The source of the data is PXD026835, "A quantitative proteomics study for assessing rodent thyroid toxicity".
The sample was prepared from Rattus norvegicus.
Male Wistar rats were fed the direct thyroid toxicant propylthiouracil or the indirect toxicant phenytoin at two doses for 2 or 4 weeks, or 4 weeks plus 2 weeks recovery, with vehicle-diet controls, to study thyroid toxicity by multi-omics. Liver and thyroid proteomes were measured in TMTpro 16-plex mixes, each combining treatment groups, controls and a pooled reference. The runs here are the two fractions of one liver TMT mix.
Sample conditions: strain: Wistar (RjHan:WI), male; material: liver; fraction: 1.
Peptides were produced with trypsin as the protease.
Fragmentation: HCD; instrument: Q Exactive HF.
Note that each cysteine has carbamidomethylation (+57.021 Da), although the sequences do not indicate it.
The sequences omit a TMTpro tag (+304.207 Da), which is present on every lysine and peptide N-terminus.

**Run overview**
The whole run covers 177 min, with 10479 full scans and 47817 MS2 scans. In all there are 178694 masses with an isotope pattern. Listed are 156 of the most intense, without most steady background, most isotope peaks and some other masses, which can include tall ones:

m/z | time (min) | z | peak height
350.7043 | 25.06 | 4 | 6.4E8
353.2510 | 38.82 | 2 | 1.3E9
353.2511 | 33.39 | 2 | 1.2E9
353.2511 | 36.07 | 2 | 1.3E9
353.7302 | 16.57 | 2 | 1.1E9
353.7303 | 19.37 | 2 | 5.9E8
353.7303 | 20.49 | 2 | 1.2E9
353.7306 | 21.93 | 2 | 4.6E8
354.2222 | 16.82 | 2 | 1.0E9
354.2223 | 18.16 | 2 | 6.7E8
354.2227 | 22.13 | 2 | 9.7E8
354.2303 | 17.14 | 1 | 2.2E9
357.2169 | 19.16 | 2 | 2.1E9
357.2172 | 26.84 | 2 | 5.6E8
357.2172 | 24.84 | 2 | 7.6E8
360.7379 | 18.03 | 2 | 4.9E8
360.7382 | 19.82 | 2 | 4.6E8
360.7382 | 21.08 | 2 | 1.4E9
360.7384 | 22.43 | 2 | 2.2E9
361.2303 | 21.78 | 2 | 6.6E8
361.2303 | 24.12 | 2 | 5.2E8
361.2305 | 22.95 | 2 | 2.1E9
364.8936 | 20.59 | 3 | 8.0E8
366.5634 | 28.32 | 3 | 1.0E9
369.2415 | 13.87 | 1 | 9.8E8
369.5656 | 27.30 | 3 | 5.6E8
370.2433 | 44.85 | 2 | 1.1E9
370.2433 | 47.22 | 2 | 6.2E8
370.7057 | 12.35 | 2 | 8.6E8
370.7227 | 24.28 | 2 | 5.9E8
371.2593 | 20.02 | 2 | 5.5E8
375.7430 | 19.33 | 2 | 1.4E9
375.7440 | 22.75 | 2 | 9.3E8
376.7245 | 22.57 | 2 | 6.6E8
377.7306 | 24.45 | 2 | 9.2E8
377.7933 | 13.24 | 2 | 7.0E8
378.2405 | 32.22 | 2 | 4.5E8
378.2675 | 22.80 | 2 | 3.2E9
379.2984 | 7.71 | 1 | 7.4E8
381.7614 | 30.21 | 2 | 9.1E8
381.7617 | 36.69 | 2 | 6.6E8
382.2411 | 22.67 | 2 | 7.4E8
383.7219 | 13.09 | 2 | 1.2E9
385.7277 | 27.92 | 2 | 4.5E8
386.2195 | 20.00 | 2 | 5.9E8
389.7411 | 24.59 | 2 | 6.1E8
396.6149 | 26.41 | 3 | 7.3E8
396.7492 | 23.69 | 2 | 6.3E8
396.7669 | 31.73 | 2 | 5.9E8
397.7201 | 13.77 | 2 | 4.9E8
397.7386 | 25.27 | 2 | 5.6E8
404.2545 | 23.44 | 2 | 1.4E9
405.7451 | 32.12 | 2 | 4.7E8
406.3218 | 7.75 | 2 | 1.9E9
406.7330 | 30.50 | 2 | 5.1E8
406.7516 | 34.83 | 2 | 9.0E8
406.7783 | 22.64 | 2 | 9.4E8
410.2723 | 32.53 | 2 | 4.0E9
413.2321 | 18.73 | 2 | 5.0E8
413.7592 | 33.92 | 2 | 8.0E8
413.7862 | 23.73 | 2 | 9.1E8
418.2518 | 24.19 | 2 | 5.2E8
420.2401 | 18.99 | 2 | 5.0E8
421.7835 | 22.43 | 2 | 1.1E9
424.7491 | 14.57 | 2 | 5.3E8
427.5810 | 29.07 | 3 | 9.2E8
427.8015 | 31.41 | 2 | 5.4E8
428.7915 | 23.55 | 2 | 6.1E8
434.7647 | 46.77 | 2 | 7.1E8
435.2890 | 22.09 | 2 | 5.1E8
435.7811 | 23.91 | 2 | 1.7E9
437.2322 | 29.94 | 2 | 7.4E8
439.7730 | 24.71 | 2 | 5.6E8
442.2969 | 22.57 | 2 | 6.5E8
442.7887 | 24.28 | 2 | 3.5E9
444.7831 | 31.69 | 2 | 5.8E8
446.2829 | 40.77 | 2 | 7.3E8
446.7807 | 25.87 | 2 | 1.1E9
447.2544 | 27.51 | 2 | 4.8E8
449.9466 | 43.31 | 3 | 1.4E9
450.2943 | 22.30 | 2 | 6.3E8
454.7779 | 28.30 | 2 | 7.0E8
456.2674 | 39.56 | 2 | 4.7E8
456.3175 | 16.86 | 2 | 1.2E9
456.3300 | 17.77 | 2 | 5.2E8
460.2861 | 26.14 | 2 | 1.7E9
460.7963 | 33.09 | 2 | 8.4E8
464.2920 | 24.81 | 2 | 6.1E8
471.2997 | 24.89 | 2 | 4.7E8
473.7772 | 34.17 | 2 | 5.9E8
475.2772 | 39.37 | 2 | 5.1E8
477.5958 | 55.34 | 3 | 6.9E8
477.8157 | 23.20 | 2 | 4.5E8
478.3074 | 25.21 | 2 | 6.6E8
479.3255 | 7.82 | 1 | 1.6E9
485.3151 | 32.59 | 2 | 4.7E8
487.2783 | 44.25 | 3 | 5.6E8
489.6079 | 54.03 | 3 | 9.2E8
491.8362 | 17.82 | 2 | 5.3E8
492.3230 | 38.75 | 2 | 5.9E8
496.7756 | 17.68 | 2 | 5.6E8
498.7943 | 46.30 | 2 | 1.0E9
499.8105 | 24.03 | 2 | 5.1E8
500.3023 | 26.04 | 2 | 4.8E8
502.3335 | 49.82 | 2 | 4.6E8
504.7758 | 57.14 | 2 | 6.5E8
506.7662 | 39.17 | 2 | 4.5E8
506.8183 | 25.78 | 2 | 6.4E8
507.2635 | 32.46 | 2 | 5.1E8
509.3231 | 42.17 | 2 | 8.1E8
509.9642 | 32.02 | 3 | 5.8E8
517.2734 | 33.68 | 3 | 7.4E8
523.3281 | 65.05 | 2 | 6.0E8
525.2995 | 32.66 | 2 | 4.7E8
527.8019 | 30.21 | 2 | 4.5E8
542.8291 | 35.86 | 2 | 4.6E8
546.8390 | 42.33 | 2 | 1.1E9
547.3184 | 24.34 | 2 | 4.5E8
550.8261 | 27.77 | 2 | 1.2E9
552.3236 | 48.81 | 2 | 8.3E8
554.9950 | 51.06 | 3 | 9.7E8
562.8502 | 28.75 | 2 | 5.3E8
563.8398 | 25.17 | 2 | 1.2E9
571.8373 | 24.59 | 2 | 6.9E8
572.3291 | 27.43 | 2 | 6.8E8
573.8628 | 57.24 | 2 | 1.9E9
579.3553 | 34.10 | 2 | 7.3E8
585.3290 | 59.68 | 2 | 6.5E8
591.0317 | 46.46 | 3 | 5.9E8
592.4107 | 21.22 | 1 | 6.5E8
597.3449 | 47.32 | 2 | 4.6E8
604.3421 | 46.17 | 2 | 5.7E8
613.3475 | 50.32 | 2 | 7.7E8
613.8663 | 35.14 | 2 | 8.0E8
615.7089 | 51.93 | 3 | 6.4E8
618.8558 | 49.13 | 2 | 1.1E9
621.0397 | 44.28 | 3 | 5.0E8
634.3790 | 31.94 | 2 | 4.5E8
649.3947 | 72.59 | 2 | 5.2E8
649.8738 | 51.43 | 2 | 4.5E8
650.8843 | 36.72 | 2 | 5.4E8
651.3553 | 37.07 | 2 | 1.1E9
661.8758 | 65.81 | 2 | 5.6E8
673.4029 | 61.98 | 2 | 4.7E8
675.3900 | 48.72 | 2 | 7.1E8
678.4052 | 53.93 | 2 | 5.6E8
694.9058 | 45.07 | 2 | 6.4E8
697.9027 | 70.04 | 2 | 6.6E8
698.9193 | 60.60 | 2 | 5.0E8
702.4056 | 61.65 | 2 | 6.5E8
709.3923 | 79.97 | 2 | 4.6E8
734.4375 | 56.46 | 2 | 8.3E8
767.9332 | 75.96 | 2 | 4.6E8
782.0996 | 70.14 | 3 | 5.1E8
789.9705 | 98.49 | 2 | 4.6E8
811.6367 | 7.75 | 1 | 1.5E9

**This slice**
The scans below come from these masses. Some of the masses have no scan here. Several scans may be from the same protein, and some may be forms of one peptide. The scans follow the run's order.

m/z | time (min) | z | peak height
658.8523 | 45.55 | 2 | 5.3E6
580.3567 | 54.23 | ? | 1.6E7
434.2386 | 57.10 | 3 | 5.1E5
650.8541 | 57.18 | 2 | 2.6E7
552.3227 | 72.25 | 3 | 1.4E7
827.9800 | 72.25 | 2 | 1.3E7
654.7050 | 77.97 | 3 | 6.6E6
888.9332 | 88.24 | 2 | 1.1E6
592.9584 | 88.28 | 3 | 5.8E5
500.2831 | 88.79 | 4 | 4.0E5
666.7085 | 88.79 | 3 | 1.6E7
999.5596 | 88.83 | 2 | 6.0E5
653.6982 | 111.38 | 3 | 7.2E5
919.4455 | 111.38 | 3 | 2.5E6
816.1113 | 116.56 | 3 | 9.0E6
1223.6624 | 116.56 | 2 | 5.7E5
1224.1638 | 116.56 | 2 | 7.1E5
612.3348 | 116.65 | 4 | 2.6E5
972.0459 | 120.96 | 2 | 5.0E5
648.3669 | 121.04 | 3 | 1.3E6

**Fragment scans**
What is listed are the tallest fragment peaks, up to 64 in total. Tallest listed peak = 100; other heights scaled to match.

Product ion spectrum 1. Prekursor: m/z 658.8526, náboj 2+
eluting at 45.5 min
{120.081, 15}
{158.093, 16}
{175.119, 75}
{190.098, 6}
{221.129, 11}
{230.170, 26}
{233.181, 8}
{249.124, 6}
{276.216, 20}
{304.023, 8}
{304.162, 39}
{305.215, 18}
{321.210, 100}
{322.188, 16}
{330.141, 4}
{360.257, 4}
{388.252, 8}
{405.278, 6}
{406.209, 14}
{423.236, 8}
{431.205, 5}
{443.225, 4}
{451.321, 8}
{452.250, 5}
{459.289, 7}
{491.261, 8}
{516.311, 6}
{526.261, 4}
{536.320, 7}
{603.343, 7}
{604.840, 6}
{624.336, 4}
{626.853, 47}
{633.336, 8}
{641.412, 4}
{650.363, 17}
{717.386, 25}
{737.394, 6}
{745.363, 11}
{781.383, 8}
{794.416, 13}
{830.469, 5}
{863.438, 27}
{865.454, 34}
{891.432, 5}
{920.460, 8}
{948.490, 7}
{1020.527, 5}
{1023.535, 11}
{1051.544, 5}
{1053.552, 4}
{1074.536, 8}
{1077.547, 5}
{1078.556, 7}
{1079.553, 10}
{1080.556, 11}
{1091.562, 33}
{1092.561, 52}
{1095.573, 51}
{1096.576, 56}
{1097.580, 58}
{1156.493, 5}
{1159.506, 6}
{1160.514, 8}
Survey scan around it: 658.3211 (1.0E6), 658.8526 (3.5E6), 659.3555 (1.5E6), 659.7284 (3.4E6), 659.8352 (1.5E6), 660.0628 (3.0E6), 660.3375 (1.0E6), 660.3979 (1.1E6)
Identified fragments:
mz,ion
175.12,y1
322.19,y2
423.24,y3
536.32,y4
650.36,y5
737.39,y6
794.42,y7
865.45,y8
452.25,b1
781.38,b5
158.09,y1-17
406.21,y3-17
633.34,y5-17
459.29,b2-64
516.31,b3-64
603.34,b4-64
717.39,b5-64
830.47,b6-64
626.85,precursor-64(2+)
330.14,internal-AGSN
120.08,Imm-F
305.22,cleaved tag
Possible peptides:
1. M[Oxidation]AGSNITFR	0.99
From: Sulfotransferase 1C1 (Sult1c1, P50237)

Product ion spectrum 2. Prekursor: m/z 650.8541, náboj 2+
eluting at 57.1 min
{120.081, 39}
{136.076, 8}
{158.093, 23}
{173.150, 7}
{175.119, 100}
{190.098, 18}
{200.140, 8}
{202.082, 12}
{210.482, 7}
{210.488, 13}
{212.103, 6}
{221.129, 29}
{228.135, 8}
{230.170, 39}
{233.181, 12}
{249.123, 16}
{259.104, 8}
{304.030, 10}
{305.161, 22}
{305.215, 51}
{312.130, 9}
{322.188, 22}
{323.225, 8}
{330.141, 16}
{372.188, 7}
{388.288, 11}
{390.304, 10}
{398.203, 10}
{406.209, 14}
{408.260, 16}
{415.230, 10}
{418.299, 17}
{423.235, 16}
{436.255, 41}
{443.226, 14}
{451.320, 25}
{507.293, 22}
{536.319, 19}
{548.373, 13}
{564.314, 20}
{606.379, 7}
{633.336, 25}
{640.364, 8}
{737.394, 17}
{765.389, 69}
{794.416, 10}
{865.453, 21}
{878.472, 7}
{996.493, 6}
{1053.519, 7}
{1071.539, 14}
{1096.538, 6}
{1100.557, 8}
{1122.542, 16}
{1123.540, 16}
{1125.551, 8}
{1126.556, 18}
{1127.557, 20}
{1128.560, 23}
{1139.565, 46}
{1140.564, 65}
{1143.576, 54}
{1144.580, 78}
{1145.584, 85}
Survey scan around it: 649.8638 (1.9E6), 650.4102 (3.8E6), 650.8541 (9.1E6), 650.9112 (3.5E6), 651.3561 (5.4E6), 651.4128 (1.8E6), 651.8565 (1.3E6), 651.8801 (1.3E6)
Relative to scan 1, this peptide measures about 16.00 Da lighter. Recurring here: that scan's y1, y2, y3, y4, y6, y7 and y8. Moved by the same mass: scan 1's b1 to 436.26, b5 to 765.39.
Identified fragments:
mz,ion
175.12,y1
322.19,y2
423.24,y3
536.32,y4
737.39,y6
794.42,y7
865.45,y8
436.26,b1
507.29,b2
564.31,b3
765.39,b5
878.47,b6
158.09,y1-17
305.16,y2-17
406.21,y3-17
633.34,b4-18
408.26,a1
259.10,internal-GSN
330.14,internal-AGSN
372.19,internal-GSNI
120.08,Imm-F
305.22,cleaved tag
Possible peptides:
1. MAGSNITFR	0.99
From: Sulfotransferase 1C1 (Sult1c1, P50237)

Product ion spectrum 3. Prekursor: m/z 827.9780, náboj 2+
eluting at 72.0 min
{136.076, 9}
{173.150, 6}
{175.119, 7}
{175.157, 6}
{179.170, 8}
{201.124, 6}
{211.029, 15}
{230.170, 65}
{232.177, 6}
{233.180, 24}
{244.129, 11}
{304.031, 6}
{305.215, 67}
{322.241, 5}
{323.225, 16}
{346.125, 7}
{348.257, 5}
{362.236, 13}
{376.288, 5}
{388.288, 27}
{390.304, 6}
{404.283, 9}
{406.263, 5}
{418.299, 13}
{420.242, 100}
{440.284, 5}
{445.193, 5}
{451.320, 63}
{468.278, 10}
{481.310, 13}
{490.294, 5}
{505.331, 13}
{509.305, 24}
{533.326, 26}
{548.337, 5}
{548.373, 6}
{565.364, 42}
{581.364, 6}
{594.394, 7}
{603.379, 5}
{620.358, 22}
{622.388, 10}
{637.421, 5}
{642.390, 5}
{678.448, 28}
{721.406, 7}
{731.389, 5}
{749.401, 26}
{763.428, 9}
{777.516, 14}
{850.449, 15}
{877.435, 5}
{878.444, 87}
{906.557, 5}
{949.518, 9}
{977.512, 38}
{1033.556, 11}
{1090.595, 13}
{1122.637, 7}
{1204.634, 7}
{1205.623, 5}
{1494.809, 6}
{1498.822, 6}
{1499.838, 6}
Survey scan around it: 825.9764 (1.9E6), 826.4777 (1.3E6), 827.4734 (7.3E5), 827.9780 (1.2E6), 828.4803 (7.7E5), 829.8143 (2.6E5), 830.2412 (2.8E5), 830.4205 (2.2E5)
Identified fragments:
mz,ion
451.32,y1
565.36,y2
678.45,y3
777.52,y4
906.56,y5
1122.64,y7
420.24,b1
533.33,b2
620.36,b3
749.40,b4
878.44,b5
977.51,b6
1090.60,b7
1204.63,b8
548.34,y2-17
731.39,b4-18
505.33,a2
721.41,a4
850.45,a5
949.52,a6
201.12,internal-IS
346.13,internal-SEE
445.19,internal-SEEV
305.22,cleaved tag
Possible peptides:
1. DISEEVLNK	0.99
From: Sulfotransferase 1C1 (Sult1c1, P50237)

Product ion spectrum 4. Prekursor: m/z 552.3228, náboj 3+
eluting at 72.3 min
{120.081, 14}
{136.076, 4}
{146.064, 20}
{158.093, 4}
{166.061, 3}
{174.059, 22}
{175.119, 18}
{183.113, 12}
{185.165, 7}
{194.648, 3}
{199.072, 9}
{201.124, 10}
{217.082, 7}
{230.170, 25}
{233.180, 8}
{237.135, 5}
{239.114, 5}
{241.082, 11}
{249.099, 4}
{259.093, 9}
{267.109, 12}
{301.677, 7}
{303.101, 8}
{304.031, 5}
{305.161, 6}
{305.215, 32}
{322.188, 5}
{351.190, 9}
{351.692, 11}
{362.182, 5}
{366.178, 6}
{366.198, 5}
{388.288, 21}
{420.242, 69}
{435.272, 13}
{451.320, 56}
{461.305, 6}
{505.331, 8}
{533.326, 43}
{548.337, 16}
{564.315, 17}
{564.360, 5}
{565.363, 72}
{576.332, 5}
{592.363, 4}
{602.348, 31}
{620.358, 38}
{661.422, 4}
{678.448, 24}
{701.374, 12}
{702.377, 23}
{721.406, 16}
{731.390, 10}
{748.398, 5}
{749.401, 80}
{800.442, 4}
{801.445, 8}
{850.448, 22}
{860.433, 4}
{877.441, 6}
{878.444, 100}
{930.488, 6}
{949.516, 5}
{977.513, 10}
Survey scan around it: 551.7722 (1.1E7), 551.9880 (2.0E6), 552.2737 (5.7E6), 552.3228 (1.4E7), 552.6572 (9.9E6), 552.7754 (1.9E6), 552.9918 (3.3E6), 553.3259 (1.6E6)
Same neutral mass as scan 3, at another charge and at about the same time. Recurring here: that scan's b2, b3, b4, b5, b6, y1, y2 and y3.
Identified fragments:
mz,ion
451.32,y1
565.36,y2
678.45,y3
420.24,b1
533.33,b2
620.36,b3
749.40,b4
878.44,b5
977.51,b6
548.34,y2-17
661.42,y3-17
602.35,b3-18
731.39,b4-18
860.43,b5-18
505.33,a2
592.36,a3
721.41,a4
850.45,a5
949.52,a6
183.11,internal-IS-18
199.07,internal-SE-18
201.12,internal-IS
217.08,internal-SE
241.08,internal-EE-18
259.09,internal-EE
305.22,cleaved tag
Possible peptides:
1. DISEEVLNK	0.99
From: Sulfotransferase 1C1 (Sult1c1, P50237)

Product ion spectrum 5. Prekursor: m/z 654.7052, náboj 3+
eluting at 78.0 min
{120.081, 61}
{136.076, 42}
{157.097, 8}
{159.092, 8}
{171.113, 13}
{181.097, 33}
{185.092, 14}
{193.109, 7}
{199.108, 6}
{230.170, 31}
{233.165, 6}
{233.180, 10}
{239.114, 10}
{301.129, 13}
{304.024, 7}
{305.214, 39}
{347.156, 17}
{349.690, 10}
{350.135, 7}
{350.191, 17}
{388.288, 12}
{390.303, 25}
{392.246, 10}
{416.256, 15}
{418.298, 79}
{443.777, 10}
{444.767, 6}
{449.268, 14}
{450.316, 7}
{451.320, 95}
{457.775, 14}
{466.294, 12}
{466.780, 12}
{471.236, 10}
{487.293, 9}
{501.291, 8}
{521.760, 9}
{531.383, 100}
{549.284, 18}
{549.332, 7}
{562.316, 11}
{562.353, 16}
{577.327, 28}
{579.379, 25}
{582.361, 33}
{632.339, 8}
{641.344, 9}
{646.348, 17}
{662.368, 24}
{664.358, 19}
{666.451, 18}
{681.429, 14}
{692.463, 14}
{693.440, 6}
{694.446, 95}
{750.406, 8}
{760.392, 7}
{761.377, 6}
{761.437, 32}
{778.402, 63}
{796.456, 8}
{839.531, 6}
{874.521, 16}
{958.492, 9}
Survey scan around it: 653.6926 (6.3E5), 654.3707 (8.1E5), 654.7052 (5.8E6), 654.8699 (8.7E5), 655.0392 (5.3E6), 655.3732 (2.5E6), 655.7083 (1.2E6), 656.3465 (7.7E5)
Identified fragments:
mz,ion
451.32,y1
582.36,y2
681.43,y3
796.46,y4
418.30,b1
531.38,b2
694.45,b3
416.26,b4(2+)
466.78,b5(2+)
641.34,b8(2+)
457.78,b5-18(2+)
501.29,b6-18(2+)
632.34,b8-18(2+)
390.30,a1
666.45,a3
239.11,internal-HT
301.13,internal-YH
350.14,internal-SFD
120.08,Imm-F
136.08,Imm-Y
305.21,cleaved tag
Possible peptides:
1. IIYHTSFDVMK	0.99
From: Sulfotransferase 1C1 (Sult1c1, P50237)
Further peaks fit a co-eluting peptide: SGQSNPTFFLQK, charge 3, m/z 654.70; its peaks: b2 449.27, b3 577.33, y2 579.38, b4 664.36, y3 692.46, b5 778.40, y4 839.53

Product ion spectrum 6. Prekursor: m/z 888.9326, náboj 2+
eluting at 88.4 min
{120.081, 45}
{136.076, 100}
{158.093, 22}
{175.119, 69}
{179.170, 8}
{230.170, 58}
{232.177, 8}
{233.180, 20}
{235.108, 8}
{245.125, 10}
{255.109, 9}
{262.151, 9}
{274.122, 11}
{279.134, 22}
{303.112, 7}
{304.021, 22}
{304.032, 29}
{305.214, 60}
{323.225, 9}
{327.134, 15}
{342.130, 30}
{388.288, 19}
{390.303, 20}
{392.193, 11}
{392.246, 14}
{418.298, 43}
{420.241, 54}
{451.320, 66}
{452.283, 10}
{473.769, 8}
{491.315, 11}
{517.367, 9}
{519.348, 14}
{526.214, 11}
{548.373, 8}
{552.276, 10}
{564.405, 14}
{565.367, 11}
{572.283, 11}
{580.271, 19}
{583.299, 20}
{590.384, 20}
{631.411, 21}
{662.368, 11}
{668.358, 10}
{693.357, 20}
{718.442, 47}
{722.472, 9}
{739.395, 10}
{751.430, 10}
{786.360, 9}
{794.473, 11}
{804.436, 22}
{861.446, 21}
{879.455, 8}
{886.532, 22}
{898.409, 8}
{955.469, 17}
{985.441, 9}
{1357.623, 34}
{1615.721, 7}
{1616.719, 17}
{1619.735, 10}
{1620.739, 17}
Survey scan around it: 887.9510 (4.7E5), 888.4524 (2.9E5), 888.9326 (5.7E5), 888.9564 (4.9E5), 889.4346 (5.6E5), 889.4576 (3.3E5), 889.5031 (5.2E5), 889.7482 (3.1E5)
Identified fragments:
mz,ion
175.12,y1
262.15,y2
572.28,y4
898.41,y6
985.44,y7
1357.62,y10
420.24,b1
580.27,b2
693.36,b3
879.46,b5
158.09,y1-17
245.13,y2-17
392.19,y3-17
861.45,b5-18
392.25,a1
552.28,a2
120.08,Imm-F
136.08,Imm-Y
305.21,cleaved tag
Possible peptides:
1. DCLVSYYYFSR	0.99
From: Sulfotransferase 1C1 (Sult1c1, P50237)

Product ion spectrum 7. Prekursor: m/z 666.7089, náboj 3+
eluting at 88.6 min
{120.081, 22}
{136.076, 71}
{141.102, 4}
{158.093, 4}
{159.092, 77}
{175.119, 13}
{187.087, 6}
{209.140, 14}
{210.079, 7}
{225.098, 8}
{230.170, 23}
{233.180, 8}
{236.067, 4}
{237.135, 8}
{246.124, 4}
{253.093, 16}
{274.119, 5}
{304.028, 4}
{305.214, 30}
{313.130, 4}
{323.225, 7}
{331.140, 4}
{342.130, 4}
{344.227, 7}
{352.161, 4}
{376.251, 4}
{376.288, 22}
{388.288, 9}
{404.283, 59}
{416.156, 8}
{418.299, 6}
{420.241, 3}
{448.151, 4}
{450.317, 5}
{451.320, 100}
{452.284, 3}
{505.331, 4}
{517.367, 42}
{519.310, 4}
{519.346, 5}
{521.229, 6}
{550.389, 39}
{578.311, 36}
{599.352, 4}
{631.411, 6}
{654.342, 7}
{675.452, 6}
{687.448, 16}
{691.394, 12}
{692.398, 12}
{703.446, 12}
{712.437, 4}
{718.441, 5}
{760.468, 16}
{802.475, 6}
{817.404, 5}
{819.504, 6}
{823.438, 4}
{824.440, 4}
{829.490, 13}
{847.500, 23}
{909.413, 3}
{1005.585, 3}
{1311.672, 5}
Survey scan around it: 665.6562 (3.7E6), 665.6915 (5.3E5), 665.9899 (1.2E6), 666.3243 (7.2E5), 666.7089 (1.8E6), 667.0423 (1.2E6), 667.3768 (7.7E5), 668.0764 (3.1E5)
Identified fragments:
mz,ion
451.32,y1
550.39,y2
687.45,y3
344.23,y3(2+)
802.48,y4
404.28,b1
517.37,b2
703.45,b3
760.47,b4
847.50,b5
1311.67,b8
829.49,b5-18
376.29,a1
675.45,a3
819.50,a5
209.14,internal-HV-28
225.10,internal-DH-28
237.14,internal-HV
246.12,internal-SW-28
253.09,internal-DH
274.12,internal-SW
313.13,internal-WGS-18
331.14,internal-WGS
352.16,internal-DHV
416.16,internal-YDH
136.08,Imm-Y
159.09,Imm-W
305.21,cleaved tag
Possible peptides:
1. VLWGSWYDHVK	0.99
From: Sulfotransferase 1C1 (Sult1c1, P50237)

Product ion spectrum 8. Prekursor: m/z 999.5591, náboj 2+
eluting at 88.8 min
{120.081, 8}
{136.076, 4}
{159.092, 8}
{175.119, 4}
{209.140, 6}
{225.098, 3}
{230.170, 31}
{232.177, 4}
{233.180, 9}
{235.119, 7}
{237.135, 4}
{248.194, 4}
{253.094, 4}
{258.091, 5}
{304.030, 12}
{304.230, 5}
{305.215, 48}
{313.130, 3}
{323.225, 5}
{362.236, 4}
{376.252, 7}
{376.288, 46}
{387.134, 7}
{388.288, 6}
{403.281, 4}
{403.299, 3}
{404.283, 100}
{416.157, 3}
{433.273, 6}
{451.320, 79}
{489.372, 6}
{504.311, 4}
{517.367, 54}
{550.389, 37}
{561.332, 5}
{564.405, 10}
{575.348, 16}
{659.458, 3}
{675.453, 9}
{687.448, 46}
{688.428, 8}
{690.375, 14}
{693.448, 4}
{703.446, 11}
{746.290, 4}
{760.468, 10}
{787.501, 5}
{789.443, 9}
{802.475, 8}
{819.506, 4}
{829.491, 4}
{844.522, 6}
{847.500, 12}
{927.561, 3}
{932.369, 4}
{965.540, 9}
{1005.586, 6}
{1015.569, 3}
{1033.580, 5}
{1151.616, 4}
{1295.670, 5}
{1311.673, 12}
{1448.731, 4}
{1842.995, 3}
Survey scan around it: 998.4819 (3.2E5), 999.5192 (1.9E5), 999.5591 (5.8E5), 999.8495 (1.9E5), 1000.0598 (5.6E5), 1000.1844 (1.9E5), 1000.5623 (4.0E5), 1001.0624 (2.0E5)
Same neutral mass as scan 7, at another charge and at about the same time. Recurring here: scan 7's b3, b4, b5, b8, y1, y2, y3 and y4.
Identified fragments:
mz,ion
451.32,y1
550.39,y2
687.45,y3
802.48,y4
965.54,y5
1151.62,y6
1295.67,y8
404.28,b1
517.37,b2
703.45,b3
760.47,b4
847.50,b5
1033.58,b6
1311.67,b8
1448.73,b9
829.49,b5-18
1015.57,b6-18
376.29,a1
489.37,a2
675.45,a3
819.51,a5
1005.59,a6
209.14,internal-HV-28
225.10,internal-DH-28
237.14,internal-HV
253.09,internal-DH
416.16,internal-YDH
136.08,Imm-Y
159.09,Imm-W
305.22,cleaved tag
Possible peptides:
1. VLWGSWYDHVK	0.99
From: Sulfotransferase 1C1 (Sult1c1, P50237)

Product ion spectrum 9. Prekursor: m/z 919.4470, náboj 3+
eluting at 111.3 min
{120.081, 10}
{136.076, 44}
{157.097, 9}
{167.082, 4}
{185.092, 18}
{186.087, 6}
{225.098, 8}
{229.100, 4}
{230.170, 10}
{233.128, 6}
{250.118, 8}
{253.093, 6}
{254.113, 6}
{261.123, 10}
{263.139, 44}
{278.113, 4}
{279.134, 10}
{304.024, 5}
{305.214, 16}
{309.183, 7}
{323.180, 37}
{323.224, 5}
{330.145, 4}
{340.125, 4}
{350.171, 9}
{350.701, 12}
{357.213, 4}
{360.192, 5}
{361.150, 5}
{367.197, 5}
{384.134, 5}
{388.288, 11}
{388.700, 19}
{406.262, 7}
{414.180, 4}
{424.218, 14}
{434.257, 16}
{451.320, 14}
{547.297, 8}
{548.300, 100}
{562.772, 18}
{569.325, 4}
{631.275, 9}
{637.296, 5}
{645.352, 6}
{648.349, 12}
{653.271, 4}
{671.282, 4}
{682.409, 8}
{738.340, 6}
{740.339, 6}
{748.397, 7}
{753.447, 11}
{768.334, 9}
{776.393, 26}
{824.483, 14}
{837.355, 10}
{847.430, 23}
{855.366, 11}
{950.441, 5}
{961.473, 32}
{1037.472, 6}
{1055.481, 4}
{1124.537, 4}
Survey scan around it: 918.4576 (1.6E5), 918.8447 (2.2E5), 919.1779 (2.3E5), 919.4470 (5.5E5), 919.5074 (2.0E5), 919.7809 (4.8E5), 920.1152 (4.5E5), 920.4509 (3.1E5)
Identified fragments:
mz,ion
263.14,y2
350.17,y3
434.26,b1
548.30,b2
645.35,b3
776.39,b4
847.43,b5
961.47,b6
1124.54,b7
406.26,a1
748.40,a4
157.10,internal-PS-28
167.08,internal-PS-18
185.09,internal-PS
186.09,internal-AN
225.10,internal-HS
229.10,internal-PM
250.12,internal-NY-28
253.09,internal-DH
278.11,internal-NY
340.13,internal-DHS
384.13,internal-MDH
414.18,internal-NPMA
631.28,internal-PSSIMD
120.08,Imm-F
136.08,Imm-Y
305.21,cleaved tag
Possible peptides:
1. ENPMANYTTLPSSIMDHSISPF	0.90
From: Sulfotransferase 1C1 (Sult1c1, P50237)

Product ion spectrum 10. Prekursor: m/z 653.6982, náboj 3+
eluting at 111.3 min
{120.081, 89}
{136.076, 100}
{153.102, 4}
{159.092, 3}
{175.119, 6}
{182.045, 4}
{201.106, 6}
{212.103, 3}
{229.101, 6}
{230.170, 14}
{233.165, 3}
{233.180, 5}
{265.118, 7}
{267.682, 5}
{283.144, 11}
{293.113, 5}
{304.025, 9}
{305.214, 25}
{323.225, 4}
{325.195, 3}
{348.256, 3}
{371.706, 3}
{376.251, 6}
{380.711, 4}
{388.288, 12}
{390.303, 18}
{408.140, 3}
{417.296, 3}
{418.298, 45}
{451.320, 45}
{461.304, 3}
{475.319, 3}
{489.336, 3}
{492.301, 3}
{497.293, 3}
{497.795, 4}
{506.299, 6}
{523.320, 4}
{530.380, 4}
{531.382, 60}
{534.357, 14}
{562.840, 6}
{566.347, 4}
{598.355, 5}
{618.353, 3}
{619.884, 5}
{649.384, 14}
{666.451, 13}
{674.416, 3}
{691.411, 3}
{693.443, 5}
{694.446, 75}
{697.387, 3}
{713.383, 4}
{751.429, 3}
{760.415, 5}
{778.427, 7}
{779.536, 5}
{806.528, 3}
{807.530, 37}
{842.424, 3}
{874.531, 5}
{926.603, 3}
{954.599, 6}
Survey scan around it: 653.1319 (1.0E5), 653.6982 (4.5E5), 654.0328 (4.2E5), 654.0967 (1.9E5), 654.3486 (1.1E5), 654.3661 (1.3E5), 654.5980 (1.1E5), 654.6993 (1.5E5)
Identified fragments:
mz,ion
451.32,y1
598.36,y2
713.38,y3
842.42,y4
418.30,b1
531.38,b2
694.45,b3
807.53,b4
954.60,b5
534.36,y2-64
649.38,y3-64
778.43,y4-64
390.30,a1
666.45,a3
779.54,a4
926.60,a5
265.12,internal-YE-28
293.11,internal-YE
408.14,internal-YED
120.08,Imm-F
136.08,Imm-Y
305.21,cleaved tag
Possible peptides:
1. ILYLFYEDM[Oxidation]K	0.99
From: Sulfotransferase 1C1 (Sult1c1, P50237) (or a close relative)

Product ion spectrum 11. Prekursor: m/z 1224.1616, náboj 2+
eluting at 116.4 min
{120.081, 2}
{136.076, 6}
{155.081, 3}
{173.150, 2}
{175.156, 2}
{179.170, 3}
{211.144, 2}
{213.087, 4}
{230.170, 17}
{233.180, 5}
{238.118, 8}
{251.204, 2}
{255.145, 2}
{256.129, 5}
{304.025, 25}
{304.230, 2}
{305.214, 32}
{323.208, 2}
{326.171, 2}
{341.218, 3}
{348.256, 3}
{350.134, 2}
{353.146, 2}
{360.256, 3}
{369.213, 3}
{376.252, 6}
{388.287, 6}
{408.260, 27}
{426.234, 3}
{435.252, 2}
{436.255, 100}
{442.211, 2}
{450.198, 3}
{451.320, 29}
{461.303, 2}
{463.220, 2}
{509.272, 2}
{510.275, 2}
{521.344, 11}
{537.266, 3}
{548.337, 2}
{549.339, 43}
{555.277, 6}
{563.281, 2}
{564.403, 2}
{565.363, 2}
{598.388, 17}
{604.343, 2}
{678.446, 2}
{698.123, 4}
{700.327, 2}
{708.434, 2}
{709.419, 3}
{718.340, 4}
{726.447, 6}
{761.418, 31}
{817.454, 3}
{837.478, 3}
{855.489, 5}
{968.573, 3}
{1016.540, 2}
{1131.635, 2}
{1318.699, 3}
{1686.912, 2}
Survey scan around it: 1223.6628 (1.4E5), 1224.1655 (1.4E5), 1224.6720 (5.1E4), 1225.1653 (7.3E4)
Identified fragments:
mz,ion
451.32,y1
598.39,y2
726.45,y3
855.49,y4
968.57,y5
1131.64,y6
436.26,b1
549.34,b2
761.42,b4
1016.54,b7
708.43,y3-18
709.42,y3-17
837.48,y4-18
408.26,a1
521.34,a2
155.08,internal-PG
211.14,internal-LP
213.09,internal-PD
238.12,internal-PGT-18
256.13,internal-PGT
326.17,internal-LPD
350.13,internal-GEY
369.21,internal-PGTL
426.23,internal-PGTLG
463.22,internal-LGEY
555.28,internal-PGTLGE
120.08,Imm-F
136.08,Imm-Y
305.21,cleaved tag
Possible peptides:
1. MLPDPGTLGEYIEQFK isolated at M+1	0.99
From: Sulfotransferase 1C1 (Sult1c1, P50237)

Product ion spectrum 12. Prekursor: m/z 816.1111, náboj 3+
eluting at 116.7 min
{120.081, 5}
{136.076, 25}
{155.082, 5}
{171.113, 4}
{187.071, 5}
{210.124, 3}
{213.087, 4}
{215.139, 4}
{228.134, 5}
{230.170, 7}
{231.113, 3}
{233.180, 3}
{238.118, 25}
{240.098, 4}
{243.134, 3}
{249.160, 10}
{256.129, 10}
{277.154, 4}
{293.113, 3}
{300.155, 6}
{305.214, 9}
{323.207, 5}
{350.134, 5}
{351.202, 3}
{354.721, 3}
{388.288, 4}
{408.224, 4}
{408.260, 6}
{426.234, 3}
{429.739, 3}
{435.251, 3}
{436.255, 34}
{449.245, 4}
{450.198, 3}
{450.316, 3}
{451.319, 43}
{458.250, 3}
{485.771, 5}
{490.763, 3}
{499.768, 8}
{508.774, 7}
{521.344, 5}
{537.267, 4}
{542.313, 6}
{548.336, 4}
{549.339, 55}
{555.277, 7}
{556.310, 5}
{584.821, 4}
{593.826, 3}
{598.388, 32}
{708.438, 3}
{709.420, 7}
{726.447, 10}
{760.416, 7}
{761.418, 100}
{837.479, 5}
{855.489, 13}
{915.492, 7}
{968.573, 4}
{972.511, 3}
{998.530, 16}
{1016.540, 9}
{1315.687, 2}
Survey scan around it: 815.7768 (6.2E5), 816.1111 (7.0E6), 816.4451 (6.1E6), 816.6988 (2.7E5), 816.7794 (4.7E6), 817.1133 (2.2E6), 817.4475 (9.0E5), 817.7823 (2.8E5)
Identified fragments:
mz,ion
451.32,y1
598.39,y2
726.45,y3
855.49,y4
968.57,y5
436.26,b1
549.34,b2
761.42,b4
915.49,b6
1016.54,b7
1315.69,b10
708.44,y3-18
709.42,y3-17
837.48,y4-18
998.53,b7-18
408.26,a1
521.34,a2
155.08,internal-PG
171.11,internal-LG
187.07,internal-GE
213.09,internal-PD
215.14,internal-TL
238.12,internal-PGT-18
243.13,internal-IE
249.16,internal-YI-28
256.13,internal-PGT
277.15,internal-YI
293.11,internal-EY
300.16,internal-LGE
350.13,internal-GEY
426.23,internal-PGTLG
555.28,internal-PGTLGE
120.08,Imm-F
136.08,Imm-Y
305.21,cleaved tag
Possible peptides:
1. MLPDPGTLGEYIEQFK	0.99
From: Sulfotransferase 1C1 (Sult1c1, P50237)

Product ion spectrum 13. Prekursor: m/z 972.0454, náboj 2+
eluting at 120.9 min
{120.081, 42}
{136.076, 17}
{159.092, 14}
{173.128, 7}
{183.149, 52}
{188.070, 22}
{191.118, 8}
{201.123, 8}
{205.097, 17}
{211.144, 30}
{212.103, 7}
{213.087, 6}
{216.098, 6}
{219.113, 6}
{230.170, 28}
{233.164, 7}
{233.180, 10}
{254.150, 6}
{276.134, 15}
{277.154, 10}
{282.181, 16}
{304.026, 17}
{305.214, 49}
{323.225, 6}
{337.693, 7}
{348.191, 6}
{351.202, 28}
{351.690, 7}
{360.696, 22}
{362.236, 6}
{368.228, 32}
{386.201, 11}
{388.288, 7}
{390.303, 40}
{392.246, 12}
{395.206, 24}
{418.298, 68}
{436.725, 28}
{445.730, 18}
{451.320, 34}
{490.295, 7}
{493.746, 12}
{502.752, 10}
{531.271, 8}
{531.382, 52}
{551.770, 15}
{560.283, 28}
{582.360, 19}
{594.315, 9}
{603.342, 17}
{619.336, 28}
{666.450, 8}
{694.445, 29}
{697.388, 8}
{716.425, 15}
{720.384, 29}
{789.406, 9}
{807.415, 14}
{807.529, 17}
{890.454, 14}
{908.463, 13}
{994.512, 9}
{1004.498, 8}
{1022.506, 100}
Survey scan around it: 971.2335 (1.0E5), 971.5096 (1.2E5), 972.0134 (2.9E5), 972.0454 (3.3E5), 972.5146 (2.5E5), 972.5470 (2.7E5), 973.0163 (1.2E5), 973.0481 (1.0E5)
Relative to scan 10, the neutral mass is about 16.00 Da lighter. Shared peaks include that scan's b1, b2, b3, b4 and y1. Moved by the same mass: scan 10's y2 to 582.36, y3 to 697.39.
Identified fragments:
mz,ion
451.32,y1
582.36,y2
697.39,y3
418.30,b1
531.38,b2
694.45,b3
807.53,b4
390.30,a1
666.45,a3
120.08,Imm-F
136.08,Imm-Y
305.21,cleaved tag
Possible peptides:
1. ILYLFYEDMK	0.99
From: Sulfotransferase 1C1 (Sult1c1, P50237) (or a close relative)

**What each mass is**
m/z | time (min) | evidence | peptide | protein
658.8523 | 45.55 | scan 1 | M[Oxidation]AGSNITFR | Sult1c1
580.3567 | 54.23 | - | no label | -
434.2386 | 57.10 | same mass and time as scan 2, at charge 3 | MAGSNITFR | Sult1c1
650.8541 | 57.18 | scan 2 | MAGSNITFR | Sult1c1
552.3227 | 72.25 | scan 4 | DISEEVLNK | Sult1c1
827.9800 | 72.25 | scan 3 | DISEEVLNK | Sult1c1
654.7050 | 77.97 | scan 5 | IIYHTSFDVMK | Sult1c1
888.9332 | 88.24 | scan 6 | DCLVSYYYFSR | Sult1c1
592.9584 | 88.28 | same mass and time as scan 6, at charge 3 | DCLVSYYYFSR | Sult1c1
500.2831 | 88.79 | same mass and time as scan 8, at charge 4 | VLWGSWYDHVK | Sult1c1
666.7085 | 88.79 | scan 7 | VLWGSWYDHVK | Sult1c1
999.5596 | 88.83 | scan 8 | VLWGSWYDHVK | Sult1c1
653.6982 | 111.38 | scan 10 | ILYLFYEDM[Oxidation]K | Sult1c1 (or a close relative)
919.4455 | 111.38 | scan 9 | ENPMANYTTLPSSIMDHSISPF | Sult1c1
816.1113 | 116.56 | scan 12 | MLPDPGTLGEYIEQFK | Sult1c1
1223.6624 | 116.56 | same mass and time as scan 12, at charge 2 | MLPDPGTLGEYIEQFK | Sult1c1
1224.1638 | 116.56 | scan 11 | MLPDPGTLGEYIEQFK isolated at M+1 | Sult1c1
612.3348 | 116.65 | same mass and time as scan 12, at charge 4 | MLPDPGTLGEYIEQFK | Sult1c1
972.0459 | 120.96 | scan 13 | ILYLFYEDMK | Sult1c1 (or a close relative)
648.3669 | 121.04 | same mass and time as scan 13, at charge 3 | ILYLFYEDMK | Sult1c1 (or a close relative)

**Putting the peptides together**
- Scans 1, 2, 3, 4, 5, 6, 7, 8, 9, 10, 11, 12 and 13: 8 peptides of Sulfotransferase 1C1 (Sult1c1, P50237). These scans cover residues 143-153, 157-172, 176-186, 197-206, 223-264 and 293-301 of its 304 residues. 1 of the peptides could also come from a close relative.